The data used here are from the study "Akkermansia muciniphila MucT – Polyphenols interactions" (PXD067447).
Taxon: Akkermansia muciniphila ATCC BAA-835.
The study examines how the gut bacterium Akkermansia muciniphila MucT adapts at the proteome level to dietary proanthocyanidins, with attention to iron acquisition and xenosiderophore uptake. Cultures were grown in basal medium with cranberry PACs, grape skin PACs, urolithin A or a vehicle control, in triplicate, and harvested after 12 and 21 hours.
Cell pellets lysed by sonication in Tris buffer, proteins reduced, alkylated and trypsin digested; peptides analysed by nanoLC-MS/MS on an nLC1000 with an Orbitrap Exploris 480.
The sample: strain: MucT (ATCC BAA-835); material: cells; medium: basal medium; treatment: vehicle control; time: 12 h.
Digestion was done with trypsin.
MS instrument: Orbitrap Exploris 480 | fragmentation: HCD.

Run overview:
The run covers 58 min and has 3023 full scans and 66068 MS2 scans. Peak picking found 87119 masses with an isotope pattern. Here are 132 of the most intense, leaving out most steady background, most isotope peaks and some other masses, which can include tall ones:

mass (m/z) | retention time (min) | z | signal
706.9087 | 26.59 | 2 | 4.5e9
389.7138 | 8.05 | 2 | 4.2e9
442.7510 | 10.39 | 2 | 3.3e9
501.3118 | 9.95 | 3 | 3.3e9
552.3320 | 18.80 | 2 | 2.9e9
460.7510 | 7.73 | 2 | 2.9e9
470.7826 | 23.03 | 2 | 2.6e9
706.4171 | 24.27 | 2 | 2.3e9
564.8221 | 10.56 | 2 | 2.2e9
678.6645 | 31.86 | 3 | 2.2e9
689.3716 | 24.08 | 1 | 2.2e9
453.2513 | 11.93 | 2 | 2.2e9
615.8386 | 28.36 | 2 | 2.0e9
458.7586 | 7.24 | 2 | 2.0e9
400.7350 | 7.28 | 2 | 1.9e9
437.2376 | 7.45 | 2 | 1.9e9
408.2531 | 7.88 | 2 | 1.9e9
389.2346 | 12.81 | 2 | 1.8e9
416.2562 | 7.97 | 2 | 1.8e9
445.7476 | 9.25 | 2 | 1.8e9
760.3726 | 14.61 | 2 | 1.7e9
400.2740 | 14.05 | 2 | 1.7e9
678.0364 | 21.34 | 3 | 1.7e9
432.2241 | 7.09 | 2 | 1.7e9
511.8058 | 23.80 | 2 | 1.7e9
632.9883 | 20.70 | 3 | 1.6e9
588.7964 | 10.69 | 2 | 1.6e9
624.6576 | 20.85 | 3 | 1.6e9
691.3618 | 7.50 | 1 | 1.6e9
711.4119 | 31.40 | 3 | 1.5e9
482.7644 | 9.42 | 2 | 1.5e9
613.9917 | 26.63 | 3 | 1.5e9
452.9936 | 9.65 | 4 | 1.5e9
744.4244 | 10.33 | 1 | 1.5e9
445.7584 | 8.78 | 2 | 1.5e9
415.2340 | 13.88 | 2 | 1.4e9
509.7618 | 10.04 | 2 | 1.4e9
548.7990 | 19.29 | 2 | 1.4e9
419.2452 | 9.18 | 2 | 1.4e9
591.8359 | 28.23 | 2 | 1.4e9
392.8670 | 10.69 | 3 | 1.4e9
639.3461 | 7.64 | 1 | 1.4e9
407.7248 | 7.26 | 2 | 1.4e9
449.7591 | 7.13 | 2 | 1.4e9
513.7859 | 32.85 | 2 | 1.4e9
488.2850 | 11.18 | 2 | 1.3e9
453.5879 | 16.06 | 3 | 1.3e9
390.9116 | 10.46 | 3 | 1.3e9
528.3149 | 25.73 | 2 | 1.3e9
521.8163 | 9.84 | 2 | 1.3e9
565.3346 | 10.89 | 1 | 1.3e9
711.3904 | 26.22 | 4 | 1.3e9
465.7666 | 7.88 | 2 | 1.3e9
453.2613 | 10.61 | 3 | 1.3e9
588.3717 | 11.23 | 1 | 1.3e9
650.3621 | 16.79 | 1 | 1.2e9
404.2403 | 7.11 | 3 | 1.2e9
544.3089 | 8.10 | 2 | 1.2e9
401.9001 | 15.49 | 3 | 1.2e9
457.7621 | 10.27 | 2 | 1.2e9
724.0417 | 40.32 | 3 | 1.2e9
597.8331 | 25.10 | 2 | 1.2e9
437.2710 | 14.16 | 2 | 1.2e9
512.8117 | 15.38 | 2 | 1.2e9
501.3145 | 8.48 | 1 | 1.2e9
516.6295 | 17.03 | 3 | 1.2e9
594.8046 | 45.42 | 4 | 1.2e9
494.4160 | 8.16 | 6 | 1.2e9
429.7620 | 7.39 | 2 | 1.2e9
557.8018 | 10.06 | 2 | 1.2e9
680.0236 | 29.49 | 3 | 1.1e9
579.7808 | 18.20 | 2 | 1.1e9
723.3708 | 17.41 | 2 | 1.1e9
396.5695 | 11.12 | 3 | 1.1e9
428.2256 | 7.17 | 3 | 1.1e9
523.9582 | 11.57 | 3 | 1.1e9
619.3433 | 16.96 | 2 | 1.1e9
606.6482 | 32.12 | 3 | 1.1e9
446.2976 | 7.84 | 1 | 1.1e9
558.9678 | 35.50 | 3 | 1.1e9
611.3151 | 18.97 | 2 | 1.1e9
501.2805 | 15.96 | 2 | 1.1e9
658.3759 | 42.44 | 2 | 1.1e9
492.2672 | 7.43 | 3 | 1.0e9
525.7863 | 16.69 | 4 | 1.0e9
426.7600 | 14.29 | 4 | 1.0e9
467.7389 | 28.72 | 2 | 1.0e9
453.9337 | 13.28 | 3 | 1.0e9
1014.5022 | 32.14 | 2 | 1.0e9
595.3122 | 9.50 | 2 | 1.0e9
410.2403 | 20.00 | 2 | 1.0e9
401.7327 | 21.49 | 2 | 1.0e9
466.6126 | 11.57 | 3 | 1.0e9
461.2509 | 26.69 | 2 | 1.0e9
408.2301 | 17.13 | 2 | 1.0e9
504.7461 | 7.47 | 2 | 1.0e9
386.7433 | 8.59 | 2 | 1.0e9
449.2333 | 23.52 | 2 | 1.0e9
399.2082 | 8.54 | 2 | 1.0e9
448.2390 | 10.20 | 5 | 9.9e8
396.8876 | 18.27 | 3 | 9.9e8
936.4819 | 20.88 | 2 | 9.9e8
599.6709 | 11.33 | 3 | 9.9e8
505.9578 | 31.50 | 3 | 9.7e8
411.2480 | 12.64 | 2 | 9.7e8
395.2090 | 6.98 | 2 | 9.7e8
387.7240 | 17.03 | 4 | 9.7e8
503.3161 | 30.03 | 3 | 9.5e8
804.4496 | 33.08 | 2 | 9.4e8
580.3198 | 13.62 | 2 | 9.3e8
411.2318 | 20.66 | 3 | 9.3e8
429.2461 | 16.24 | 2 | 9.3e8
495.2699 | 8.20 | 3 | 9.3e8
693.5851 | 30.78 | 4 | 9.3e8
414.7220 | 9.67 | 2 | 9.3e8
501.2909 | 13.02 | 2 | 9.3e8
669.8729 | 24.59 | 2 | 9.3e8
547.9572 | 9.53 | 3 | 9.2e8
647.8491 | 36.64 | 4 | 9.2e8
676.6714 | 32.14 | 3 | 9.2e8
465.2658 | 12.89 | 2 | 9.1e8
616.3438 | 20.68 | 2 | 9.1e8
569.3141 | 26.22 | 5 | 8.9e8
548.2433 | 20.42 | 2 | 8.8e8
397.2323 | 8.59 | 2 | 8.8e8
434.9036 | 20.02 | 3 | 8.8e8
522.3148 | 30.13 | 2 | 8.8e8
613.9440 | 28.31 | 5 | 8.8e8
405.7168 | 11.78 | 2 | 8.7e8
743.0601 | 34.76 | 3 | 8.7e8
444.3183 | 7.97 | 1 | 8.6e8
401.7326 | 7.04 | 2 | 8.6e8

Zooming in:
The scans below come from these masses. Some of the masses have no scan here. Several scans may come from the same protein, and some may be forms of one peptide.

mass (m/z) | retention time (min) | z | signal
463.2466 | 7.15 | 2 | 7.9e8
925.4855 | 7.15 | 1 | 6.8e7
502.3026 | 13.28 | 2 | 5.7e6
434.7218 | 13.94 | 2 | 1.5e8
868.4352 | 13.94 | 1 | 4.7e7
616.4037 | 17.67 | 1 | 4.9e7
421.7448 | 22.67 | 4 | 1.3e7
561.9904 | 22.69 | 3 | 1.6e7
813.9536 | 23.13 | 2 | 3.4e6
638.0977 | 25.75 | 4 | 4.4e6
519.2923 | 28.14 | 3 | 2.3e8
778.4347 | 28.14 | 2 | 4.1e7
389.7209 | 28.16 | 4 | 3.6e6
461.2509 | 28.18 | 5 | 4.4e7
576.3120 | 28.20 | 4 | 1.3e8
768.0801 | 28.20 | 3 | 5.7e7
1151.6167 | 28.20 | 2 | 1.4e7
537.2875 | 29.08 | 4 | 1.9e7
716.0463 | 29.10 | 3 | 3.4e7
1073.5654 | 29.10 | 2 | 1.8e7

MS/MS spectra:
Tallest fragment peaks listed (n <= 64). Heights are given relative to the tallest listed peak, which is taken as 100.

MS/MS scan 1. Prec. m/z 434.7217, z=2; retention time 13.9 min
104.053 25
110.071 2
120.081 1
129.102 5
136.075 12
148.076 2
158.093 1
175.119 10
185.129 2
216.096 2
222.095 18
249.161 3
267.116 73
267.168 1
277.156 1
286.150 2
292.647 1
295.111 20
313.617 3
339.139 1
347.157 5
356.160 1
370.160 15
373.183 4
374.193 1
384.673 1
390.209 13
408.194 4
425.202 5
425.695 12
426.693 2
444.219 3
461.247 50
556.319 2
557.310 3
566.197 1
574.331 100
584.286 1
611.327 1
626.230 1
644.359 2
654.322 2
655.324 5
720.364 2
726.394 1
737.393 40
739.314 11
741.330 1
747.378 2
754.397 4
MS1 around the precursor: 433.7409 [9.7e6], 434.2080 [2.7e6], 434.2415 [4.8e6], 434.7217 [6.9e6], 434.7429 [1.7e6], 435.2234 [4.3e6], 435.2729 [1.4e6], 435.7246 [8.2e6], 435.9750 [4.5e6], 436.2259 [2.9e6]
Possible identities:
  MYLASQR, 99%
Peaks accounted for: {"y(5)": 574.331, "a(2)": 267.116, "y(4)": 461.247, "y(6)": 737.393, "M immonium": 104.053, "b(2)": 295.111, "y(3)": 390.209, "Y immonium": 136.075, "y(1)": 175.119, "y(3)-NH3": 373.183, "b(3)": 408.194, "y(5)-NH3": 557.310, "int. YL-CO": 249.161, "y(4)-NH3": 444.219, "int. LA": 185.129, "y(6)-NH3": 720.364, "y(2)-NH3": 286.150, "y(5)-H2O": 556.319, "int. SQ": 216.096, "y(1)-NH3": 158.093, "int. YL": 277.156}

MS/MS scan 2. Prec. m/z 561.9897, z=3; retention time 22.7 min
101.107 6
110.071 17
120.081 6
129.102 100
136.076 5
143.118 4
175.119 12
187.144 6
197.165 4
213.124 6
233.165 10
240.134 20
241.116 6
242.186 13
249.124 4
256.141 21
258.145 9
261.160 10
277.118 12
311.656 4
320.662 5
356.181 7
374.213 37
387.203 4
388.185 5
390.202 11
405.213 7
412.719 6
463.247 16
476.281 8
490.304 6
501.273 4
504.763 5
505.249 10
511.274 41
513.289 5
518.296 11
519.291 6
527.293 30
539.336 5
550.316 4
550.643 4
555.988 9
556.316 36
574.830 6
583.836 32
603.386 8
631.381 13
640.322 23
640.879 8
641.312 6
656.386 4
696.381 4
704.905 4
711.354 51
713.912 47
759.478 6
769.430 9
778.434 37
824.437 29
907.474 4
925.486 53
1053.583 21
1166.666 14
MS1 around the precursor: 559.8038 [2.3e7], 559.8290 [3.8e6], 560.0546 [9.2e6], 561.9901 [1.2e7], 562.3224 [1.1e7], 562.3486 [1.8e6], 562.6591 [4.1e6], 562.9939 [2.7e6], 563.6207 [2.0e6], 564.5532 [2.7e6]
Possible identities:
  KEFILKTLAEHGAAR, 99%
Peaks accounted for: {"y(9)": 925.486, "y(7)": 711.354, "y(13)++": 713.912, "y(5)": 511.274, "y(14)++": 778.434, "y(4)": 374.213, "precursor-NH3+++": 556.316, "y(11)++": 583.836, "y(10)++": 527.293, "y(8)": 824.437, "y(6)": 640.322, "y(10)": 1053.583, "y(5)++": 256.141, "b(2)-H2O": 240.134, "H immonium": 110.071, "y(9)++": 463.247, "y(11)": 1166.666, "b(5)": 631.381, "int. LK": 242.186, "int. EF": 277.118, "y(1)": 175.119, "b(4)": 518.296, "int. EFI": 390.202, "int. FI-CO": 233.165, "int. FI": 261.160, "b(2)": 258.145, "y(14)-H2O++": 769.430, "precursor-H2O+++": 555.988, "y(13)+++": 476.281, "a(5)": 603.386, "y(7)++": 356.181, "b(3)": 405.213, "F immonium": 120.081, "b(6)": 759.478, "a(4)": 490.304, "a(1)": 101.107, "y(8)++": 412.719, "y(14)+++": 519.291, "b(2)-NH3": 241.116, "y(11)-H2O++": 574.830, "y(6)++": 320.662, "b(3)-NH3": 388.185, "b(3)-H2O": 387.203, "y(9)-H2O": 907.474, "b(4)-NH3": 501.273, "y(13)-H2O++": 704.905, "int. EF-CO": 249.124, "y(6)-H2O++": 311.656}

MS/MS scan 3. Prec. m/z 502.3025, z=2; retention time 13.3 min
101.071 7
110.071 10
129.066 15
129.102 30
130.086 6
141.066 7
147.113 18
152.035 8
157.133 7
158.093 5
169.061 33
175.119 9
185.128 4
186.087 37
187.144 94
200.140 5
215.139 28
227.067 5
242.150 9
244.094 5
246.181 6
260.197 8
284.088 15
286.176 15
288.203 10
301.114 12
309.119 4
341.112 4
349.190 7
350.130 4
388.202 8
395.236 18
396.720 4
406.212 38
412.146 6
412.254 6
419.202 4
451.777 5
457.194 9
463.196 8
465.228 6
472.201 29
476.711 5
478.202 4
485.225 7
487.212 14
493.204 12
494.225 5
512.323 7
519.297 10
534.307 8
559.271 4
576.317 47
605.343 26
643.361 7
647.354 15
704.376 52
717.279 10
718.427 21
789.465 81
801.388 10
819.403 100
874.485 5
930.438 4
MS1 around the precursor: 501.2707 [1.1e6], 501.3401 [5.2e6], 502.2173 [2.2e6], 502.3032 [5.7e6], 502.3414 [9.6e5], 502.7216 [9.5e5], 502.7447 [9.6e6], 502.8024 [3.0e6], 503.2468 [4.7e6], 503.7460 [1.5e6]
Possible identities:
  TIALAKQMK, 99%
Peaks accounted for: {"a(2)": 187.144, "y(7)": 789.465, "y(3)": 406.212, "y(1)-H2O": 129.102, "b(2)": 215.139, "y(5)": 605.343, "y(6)": 718.427, "y(1)": 147.113, "y(7)++": 395.236, "b(3)": 286.176, "y(3)-H2O": 388.202, "y(4)": 534.307, "Q immonium": 101.071, "y(1)-NH3": 130.086, "y(8)++": 451.777}
Another precursor seems to contribute: GQDGAGIGCVK (2+), giving b(2) 186.087, y(2) 246.181, b(3) 301.114, y(3) 349.190, y(5) 519.297, y(6) 576.317, y(7) 647.354, y(8) 704.376, y(9) 819.403

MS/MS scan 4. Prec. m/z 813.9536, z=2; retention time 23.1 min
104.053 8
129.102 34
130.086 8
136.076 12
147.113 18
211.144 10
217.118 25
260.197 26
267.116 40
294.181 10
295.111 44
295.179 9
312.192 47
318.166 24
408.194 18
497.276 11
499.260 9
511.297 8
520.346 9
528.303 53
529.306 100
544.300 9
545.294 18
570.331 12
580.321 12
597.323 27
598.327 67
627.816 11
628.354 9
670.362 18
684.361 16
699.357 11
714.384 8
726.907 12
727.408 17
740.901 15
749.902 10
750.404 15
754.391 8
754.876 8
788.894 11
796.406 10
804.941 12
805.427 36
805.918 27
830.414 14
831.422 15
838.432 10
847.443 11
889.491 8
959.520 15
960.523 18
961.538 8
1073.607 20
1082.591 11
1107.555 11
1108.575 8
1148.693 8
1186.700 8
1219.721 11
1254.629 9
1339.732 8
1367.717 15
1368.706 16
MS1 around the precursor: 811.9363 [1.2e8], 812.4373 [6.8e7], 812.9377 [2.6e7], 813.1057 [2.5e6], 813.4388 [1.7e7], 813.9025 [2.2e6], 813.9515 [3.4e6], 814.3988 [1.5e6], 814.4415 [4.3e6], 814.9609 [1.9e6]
Relative to scan 1, the neutral mass is about 758.46 Da heavier. Recurring here: that scan's b(2) and b(3). Shifted by that mass: scan 1's y(3) to 1148.693 (y(9) here), y(4) to 1219.721 (y(10) here).
Possible identities:
  MYLASQRKEFILK, 99%
Peaks accounted for: {"b(2)": 295.111, "a(2)": 267.116, "y(1)-H2O": 129.102, "y(2)": 260.197, "y(1)": 147.113, "b(3)": 408.194, "b(11)++": 684.361, "b(11)": 1367.717, "b(12)++": 740.901, "precursor-H2O++": 804.941, "Y immonium": 136.076, "b(9)": 1107.555, "y(10)": 1219.721, "b(10)++": 627.816, "b(10)": 1254.629, "y(4)": 520.346, "y(9)": 1148.693, "M immonium": 104.053, "y(1)-NH3": 130.086}

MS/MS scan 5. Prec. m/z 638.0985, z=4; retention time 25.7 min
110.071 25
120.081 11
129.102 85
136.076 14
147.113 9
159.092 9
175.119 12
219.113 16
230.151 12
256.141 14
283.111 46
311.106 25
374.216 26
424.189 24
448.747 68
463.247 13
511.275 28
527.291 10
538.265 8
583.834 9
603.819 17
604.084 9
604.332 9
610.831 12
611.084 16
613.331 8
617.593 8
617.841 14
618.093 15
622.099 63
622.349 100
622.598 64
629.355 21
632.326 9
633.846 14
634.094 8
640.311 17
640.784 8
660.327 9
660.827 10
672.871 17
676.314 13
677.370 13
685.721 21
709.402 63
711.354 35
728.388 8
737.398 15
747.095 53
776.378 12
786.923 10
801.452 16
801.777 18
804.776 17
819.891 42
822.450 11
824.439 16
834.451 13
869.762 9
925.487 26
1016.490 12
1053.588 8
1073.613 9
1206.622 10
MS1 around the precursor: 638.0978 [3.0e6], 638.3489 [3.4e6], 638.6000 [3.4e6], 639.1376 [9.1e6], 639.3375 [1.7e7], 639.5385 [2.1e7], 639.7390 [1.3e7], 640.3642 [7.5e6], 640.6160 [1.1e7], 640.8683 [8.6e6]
Against scan 2, the neutral mass is about 865.42 Da heavier. The peaks in common include scan 2's y(6), y(7), y(8), y(9), y(9)++, y(10), y(10)++ and y(11)++.
Possible identities:
  M[Oxidation]YLASQRKEFILKTLAEHGAAR, 99%
Peaks accounted for: {"precursor-CH4SO++++ isotope": 622.349, "precursor-CH4SO++++ 2nd isotope": 622.598, "y(19)+++": 709.402, "precursor-CH4SO++++": 622.099, "y(20)+++": 747.095, "a(2)": 283.111, "y(7)": 711.354, "y(5)": 511.275, "y(9)": 925.487, "y(4)": 374.216, "b(2)": 311.106, "H immonium": 110.071, "b(3)": 424.189, "y(18)+++": 685.721, "y(6)": 640.311, "y(8)": 824.439, "y(21)+++": 801.452, "precursor-NH3++++": 633.846, "y(5)++": 256.141, "Y immonium": 136.076, "y(9)++": 463.247, "y(1)": 175.119, "F immonium": 120.081, "b(10)-CH4SO": 1206.622, "y(10)++": 527.291, "y(11)++": 583.834, "y(10)": 1053.588, "precursor-NH3++++ isotope": 634.094}

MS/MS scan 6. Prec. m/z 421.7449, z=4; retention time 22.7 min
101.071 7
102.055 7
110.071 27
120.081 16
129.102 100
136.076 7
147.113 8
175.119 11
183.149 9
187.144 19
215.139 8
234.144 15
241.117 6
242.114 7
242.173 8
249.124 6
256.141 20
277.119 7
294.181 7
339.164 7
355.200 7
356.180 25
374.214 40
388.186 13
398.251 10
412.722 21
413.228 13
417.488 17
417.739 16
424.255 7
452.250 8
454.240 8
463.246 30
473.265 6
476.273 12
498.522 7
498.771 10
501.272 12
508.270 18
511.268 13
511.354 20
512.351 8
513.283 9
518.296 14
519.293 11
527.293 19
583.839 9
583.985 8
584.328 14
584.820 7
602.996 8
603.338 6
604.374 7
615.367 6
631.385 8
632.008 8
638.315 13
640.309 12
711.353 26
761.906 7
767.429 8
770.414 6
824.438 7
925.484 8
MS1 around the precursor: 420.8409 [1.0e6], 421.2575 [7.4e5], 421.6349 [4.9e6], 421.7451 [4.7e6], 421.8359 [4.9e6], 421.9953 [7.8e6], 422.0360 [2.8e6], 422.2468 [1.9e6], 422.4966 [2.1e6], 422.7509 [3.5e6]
The same neutral mass as scan 2, in a different charge state and at about the same time. Shared peaks include scan 2's y(8), y(8)++, y(9), y(9)++, y(10)++, y(11)++, y(13)+++ and y(14)+++.
Possible identities:
  KEFILKTLAEHGAAR, 99%
Peaks accounted for: {"y(4)": 374.214, "y(9)++": 463.246, "H immonium": 110.071, "y(7)": 711.353, "y(7)++": 356.180, "y(8)++": 412.722, "y(5)++": 256.141, "y(10)++": 527.293, "int. TL-CO": 187.144, "precursor-NH3++++": 417.488, "precursor-NH3++++ isotope": 417.739, "F immonium": 120.081, "b(4)": 518.296, "b(3)-NH3": 388.186, "y(5)": 511.268, "y(13)+++": 476.273, "y(6)": 640.309, "b(4)-NH3": 501.272, "y(1)": 175.119, "y(14)+++": 519.293, "y(11)++": 583.839, "int. TL": 215.139, "y(9)-H2O++": 454.240, "y(9)": 925.484, "b(5)": 631.385, "E immonium": 102.055, "y(8)": 824.438, "int. EF": 277.119, "int. EF-CO": 249.124, "b(2)-NH3": 241.117}

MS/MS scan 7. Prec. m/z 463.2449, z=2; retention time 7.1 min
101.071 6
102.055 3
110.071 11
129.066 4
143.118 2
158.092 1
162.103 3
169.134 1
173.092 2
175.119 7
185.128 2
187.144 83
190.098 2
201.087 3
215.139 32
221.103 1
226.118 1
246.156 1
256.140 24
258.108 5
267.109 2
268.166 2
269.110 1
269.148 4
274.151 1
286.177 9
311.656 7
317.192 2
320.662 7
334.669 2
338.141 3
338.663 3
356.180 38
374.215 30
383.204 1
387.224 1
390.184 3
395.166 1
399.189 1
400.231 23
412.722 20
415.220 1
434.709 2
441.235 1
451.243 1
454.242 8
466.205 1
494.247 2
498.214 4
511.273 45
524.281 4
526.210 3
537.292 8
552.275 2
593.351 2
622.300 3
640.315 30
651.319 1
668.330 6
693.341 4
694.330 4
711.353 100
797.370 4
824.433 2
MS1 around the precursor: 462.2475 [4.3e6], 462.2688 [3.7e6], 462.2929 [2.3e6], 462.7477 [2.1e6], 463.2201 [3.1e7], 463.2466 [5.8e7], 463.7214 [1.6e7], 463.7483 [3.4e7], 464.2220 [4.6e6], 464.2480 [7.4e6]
Against scan 2, the neutral mass is about 758.47 Da lighter. Recurring here: that scan's y(5), y(5)++, y(6), y(6)++, y(7), y(7)++, y(8) and y(8)++.
Possible identities:
  TLAEHGAAR, 99%
Peaks accounted for: {"y(7)": 711.353, "a(2)": 187.144, "y(5)": 511.273, "y(7)++": 356.180, "b(2)": 215.139, "y(4)": 374.215, "y(6)": 640.315, "y(5)++": 256.140, "y(8)++": 412.722, "H immonium": 110.071, "b(3)": 286.177, "precursor-H2O++": 454.242, "y(1)": 175.119, "y(6)++": 320.662, "y(6)-H2O++": 311.656, "y(7)-NH3": 694.330, "a(5)": 524.281, "y(7)-H2O": 693.341, "E immonium": 102.055, "int. AE": 201.087, "y(6)-H2O": 622.300, "y(8)": 824.433, "y(3)": 317.192, "b(5)": 552.275, "int. EH": 267.109, "y(5)-NH3": 494.247, "int. LA": 185.128, "int. AE-CO": 173.092, "b(3)-H2O": 268.166, "b(4)": 415.220, "y(2)": 246.156, "int. AEHG": 395.166, "a(4)": 387.224, "y(1)-NH3": 158.092}
Another precursor seems to contribute: GAEMHPQR (2+), giving b(2) 129.066, b(3) 258.108, y(3) 400.231, b(5) 526.210, y(4) 537.292, y(5) 668.330, y(6) 797.370

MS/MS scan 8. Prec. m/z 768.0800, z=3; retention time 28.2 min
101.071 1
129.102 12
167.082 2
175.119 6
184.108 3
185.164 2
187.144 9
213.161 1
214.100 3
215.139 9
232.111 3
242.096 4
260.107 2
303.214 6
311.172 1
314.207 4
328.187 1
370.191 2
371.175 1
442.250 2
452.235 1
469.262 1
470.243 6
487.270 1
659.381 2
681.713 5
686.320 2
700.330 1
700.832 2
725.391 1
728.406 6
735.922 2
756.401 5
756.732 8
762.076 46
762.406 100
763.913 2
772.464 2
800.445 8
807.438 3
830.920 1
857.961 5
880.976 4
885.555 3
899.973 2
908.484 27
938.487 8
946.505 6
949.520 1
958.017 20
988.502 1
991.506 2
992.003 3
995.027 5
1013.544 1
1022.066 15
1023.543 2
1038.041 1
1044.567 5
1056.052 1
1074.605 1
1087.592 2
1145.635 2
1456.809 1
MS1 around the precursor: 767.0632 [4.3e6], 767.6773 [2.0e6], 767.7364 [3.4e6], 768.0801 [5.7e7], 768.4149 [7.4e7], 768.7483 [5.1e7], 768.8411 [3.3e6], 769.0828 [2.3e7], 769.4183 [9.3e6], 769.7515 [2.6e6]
Possible identities:
  QMKVTDETVRNDLINLEKR, 99%
Peaks accounted for: {"precursor-NH3+++": 762.406, "precursor-H2O+++": 762.076, "y(15)++": 908.484, "y(16)++": 958.017, "y(17)++": 1022.066, "y(13)++": 800.445, "b(4)-NH3": 470.243, "y(2)": 303.214, "y(1)": 175.119, "y(17)+++": 681.713, "y(14)++": 857.961, "b(2)-H2O": 242.096, "a(2)": 232.111, "y(7)": 885.555, "b(17)-NH3++": 992.003, "b(3)-H2O": 370.191, "y(12)++": 735.922, "b(12)-NH3++": 700.832, "y(5)": 659.381, "b(2)": 260.107, "b(17)-H2O++": 991.506, "y(15)-NH3++": 899.973, "y(18)++": 1087.592, "y(6)": 772.464, "b(6)-NH3": 686.320, "b(12)-H2O++": 700.330, "b(4)": 487.270, "b(4)-H2O": 469.262, "a(1)": 101.071, "b(3)-NH3": 371.175, "y(18)+++": 725.391, "b(18)-NH3++": 1056.052, "y(17)-NH3++": 1013.544}

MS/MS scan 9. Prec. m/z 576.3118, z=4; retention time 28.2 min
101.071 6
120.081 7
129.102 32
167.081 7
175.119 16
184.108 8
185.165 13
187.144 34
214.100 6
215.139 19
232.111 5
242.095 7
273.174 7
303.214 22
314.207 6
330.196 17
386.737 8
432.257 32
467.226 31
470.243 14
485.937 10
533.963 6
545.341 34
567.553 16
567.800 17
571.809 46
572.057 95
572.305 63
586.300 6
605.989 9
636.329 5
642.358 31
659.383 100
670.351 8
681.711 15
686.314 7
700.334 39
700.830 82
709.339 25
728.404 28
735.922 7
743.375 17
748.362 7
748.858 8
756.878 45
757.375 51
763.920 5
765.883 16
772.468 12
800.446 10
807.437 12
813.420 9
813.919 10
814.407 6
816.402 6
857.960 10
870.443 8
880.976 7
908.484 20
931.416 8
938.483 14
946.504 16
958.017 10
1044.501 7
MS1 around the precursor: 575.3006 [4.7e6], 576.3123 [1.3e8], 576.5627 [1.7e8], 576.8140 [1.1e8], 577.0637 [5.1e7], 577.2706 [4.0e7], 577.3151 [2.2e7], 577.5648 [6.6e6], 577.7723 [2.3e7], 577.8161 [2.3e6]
Same neutral mass as scan 8, at another charge and at about the same time. Shared peaks include scan 8's y(5), y(6), y(12)++, y(13)++, y(14)++, y(15)++, y(16)++ and y(17)+++.
Possible identities:
  QMKVTDETVRNDLINLEKR, 99%
Peaks accounted for: {"y(5)": 659.383, "precursor-NH3++++": 572.057, "b(12)-NH3++": 700.830, "y(14)+++": 572.305, "b(13)-NH3++": 757.375, "precursor-H2O++++": 571.809, "b(13)-H2O++": 756.878, "b(12)-H2O++": 700.334, "y(4)": 545.341, "y(3)": 432.257, "y(5)-NH3": 642.358, "b(8)++": 467.226, "b(12)++": 709.339, "y(2)": 303.214, "y(15)++": 908.484, "y(5)++": 330.196, "b(13)++": 765.883, "y(1)": 175.119, "y(17)+++": 681.711, "b(4)-NH3": 470.243, "y(6)": 772.468, "b(14)-NH3++": 813.919, "y(16)++": 958.017, "y(13)++": 800.446, "y(14)++": 857.960, "b(14)-H2O++": 813.420, "y(15)+++": 605.989, "b(15)-H2O++": 870.443, "y(6)++": 386.737, "y(12)++": 735.922, "b(6)-NH3": 686.314, "b(2)-H2O": 242.095, "y(4)++": 273.174, "y(13)+++": 533.963, "a(1)": 101.071, "a(2)": 232.111}

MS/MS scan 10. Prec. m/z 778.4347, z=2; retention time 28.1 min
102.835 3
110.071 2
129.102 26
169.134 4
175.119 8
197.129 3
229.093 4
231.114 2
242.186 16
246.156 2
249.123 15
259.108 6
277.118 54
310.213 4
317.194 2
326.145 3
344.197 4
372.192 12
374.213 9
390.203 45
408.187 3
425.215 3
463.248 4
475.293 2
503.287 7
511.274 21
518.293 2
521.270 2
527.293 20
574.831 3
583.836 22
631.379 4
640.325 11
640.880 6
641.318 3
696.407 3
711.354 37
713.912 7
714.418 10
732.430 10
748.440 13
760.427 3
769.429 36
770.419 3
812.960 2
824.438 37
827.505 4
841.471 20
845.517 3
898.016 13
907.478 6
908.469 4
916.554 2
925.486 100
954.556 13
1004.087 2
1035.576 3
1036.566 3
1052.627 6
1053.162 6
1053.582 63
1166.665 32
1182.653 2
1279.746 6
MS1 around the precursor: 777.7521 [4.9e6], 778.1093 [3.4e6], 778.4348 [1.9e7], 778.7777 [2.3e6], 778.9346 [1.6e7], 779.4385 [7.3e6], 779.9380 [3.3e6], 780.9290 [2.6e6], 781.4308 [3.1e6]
Compared with scan 2, this peptide measures about 128.09 Da lighter. Recurring here: that scan's y(8), y(9), y(9)++, y(10), y(10)++, y(11), y(11)++ and y(13)++. Moved by the same mass: that scan's b(3) to 277.118 (b(2) here), b(4) to 390.203 (b(3) here), b(5) to 503.287 (b(4) here), b(6) to 631.379 (b(5) here).
Possible identities:
  EFILKTLAEHGAAR, 99%
Peaks accounted for: {"y(9)": 925.486, "y(10)": 1053.582, "b(2)": 277.118, "b(3)": 390.203, "y(8)": 824.438, "y(7)": 711.354, "precursor-H2O++": 769.429, "y(11)": 1166.665, "y(11)++": 583.836, "y(5)": 511.274, "y(10)++": 527.293, "int. LK": 242.186, "a(2)": 249.123, "b(3)-H2O": 372.192, "b(6)": 732.430, "b(6)-H2O": 714.418, "y(4)": 374.213, "y(1)": 175.119, "b(4)": 503.287, "y(13)++": 713.912, "b(2)-H2O": 259.108, "y(9)-H2O": 907.478, "y(12)": 1279.746, "b(7)-H2O": 827.505, "y(9)++": 463.248, "b(5)": 631.379, "y(11)-H2O++": 574.831, "b(7)": 845.517, "y(10)-H2O": 1035.576, "H immonium": 110.071, "b(10)": 1182.653, "y(2)": 246.156, "y(3)": 317.194, "b(8)": 916.554, "a(4)": 475.293, "y(10)-H2O++": 518.293}

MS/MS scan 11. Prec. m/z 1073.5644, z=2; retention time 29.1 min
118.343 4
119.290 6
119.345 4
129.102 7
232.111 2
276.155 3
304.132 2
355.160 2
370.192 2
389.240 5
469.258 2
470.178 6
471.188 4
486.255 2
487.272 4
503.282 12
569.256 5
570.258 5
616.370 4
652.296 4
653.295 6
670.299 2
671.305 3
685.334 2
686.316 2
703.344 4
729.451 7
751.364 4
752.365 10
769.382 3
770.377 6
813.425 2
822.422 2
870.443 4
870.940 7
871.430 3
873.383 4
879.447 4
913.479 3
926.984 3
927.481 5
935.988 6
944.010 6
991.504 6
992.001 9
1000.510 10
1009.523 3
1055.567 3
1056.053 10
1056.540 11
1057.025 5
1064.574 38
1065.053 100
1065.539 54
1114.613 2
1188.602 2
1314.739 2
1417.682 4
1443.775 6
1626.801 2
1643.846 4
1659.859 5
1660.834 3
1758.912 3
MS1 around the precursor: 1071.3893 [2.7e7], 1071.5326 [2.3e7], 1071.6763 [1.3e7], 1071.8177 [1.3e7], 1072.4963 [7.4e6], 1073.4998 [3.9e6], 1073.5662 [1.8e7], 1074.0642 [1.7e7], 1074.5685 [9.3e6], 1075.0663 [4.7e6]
Compared with scan 9, this peptide measures about 156.10 Da lighter. Moved by the same mass: that scan's y(3) to 276.155 (y(2) here), y(4) to 389.240 (y(3) here), y(5) to 503.282 (y(4) here), y(6) to 616.370 (y(5) here).
Possible identities:
  QMKVTDETVRNDLINLEK, 99%
Peaks accounted for: {"precursor-NH3++": 1065.053, "y(4)": 503.282, "b(17)++": 1000.510, "b(17)-NH3++": 992.001, "b(15)-NH3++": 870.940, "y(1)-H2O": 129.102, "y(6)": 729.451, "b(16)++": 935.988, "y(12)": 1443.775, "y(16)++": 944.010, "b(17)-H2O++": 991.504, "b(16)-NH3++": 927.481, "y(14)": 1659.859, "y(3)": 389.240, "b(4)": 487.272, "b(14)": 1643.846, "b(15)++": 879.447, "b(6)": 703.344, "b(12)": 1417.682, "b(15)-H2O++": 870.443, "y(5)": 616.370, "y(15)": 1758.912, "y(2)": 276.155, "y(17)++": 1009.523, "b(16)-H2O++": 926.984, "b(6)-NH3": 686.316, "b(3)-H2O": 370.192, "b(4)-H2O": 469.258, "b(6)-H2O": 685.334, "y(4)-NH3": 486.255, "b(10)": 1188.602, "y(11)": 1314.739, "y(9)": 1114.613, "b(14)-H2O++": 813.425, "a(2)": 232.111, "b(14)-NH3": 1626.801, "b(14)++": 822.422}

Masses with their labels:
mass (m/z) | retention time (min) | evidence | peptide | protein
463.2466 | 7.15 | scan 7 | TLAEHGAAR | Transcriptional regulator, DeoR family (B2UNT6)
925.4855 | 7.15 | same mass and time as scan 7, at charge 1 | TLAEHGAAR | Transcriptional regulator, DeoR family (B2UNT6)
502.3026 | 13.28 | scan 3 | TIALAKQMK | Transcriptional regulator, DeoR family (B2UNT6)
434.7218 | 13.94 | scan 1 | MYLASQR | Transcriptional regulator, DeoR family (B2UNT6)
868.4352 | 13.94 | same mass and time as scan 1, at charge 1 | MYLASQR | Transcriptional regulator, DeoR family (B2UNT6)
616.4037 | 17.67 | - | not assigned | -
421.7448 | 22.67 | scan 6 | KEFILKTLAEHGAAR | Transcriptional regulator, DeoR family (B2UNT6)
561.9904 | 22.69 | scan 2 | KEFILKTLAEHGAAR | Transcriptional regulator, DeoR family (B2UNT6)
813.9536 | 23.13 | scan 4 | MYLASQRKEFILK | Transcriptional regulator, DeoR family (B2UNT6)
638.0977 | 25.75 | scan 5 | M[Oxidation]YLASQRKEFILKTLAEHGAAR | Transcriptional regulator, DeoR family (B2UNT6)
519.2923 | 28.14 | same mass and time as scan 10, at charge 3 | EFILKTLAEHGAAR | Transcriptional regulator, DeoR family (B2UNT6)
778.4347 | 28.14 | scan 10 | EFILKTLAEHGAAR | Transcriptional regulator, DeoR family (B2UNT6)
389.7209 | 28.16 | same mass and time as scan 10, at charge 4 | EFILKTLAEHGAAR | Transcriptional regulator, DeoR family (B2UNT6)
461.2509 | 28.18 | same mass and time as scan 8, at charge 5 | QMKVTDETVRNDLINLEKR | Transcriptional regulator, DeoR family (B2UNT6)
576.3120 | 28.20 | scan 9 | QMKVTDETVRNDLINLEKR | Transcriptional regulator, DeoR family (B2UNT6)
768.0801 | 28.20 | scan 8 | QMKVTDETVRNDLINLEKR | Transcriptional regulator, DeoR family (B2UNT6)
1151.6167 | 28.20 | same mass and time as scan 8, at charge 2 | QMKVTDETVRNDLINLEKR | Transcriptional regulator, DeoR family (B2UNT6)
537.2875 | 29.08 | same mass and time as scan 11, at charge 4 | QMKVTDETVRNDLINLEK | Transcriptional regulator, DeoR family (B2UNT6)
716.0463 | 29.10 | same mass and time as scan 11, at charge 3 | QMKVTDETVRNDLINLEK | Transcriptional regulator, DeoR family (B2UNT6)
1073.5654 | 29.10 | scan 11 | QMKVTDETVRNDLINLEK | Transcriptional regulator, DeoR family (B2UNT6)

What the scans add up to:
- Scans 1, 2, 3, 4, 5, 6, 7, 8, 9, 10 and 11: 9 peptides of Transcriptional regulator, DeoR family (Amuc_0468, B2UNT6). These scans cover residues 1-47 of its 249 residues.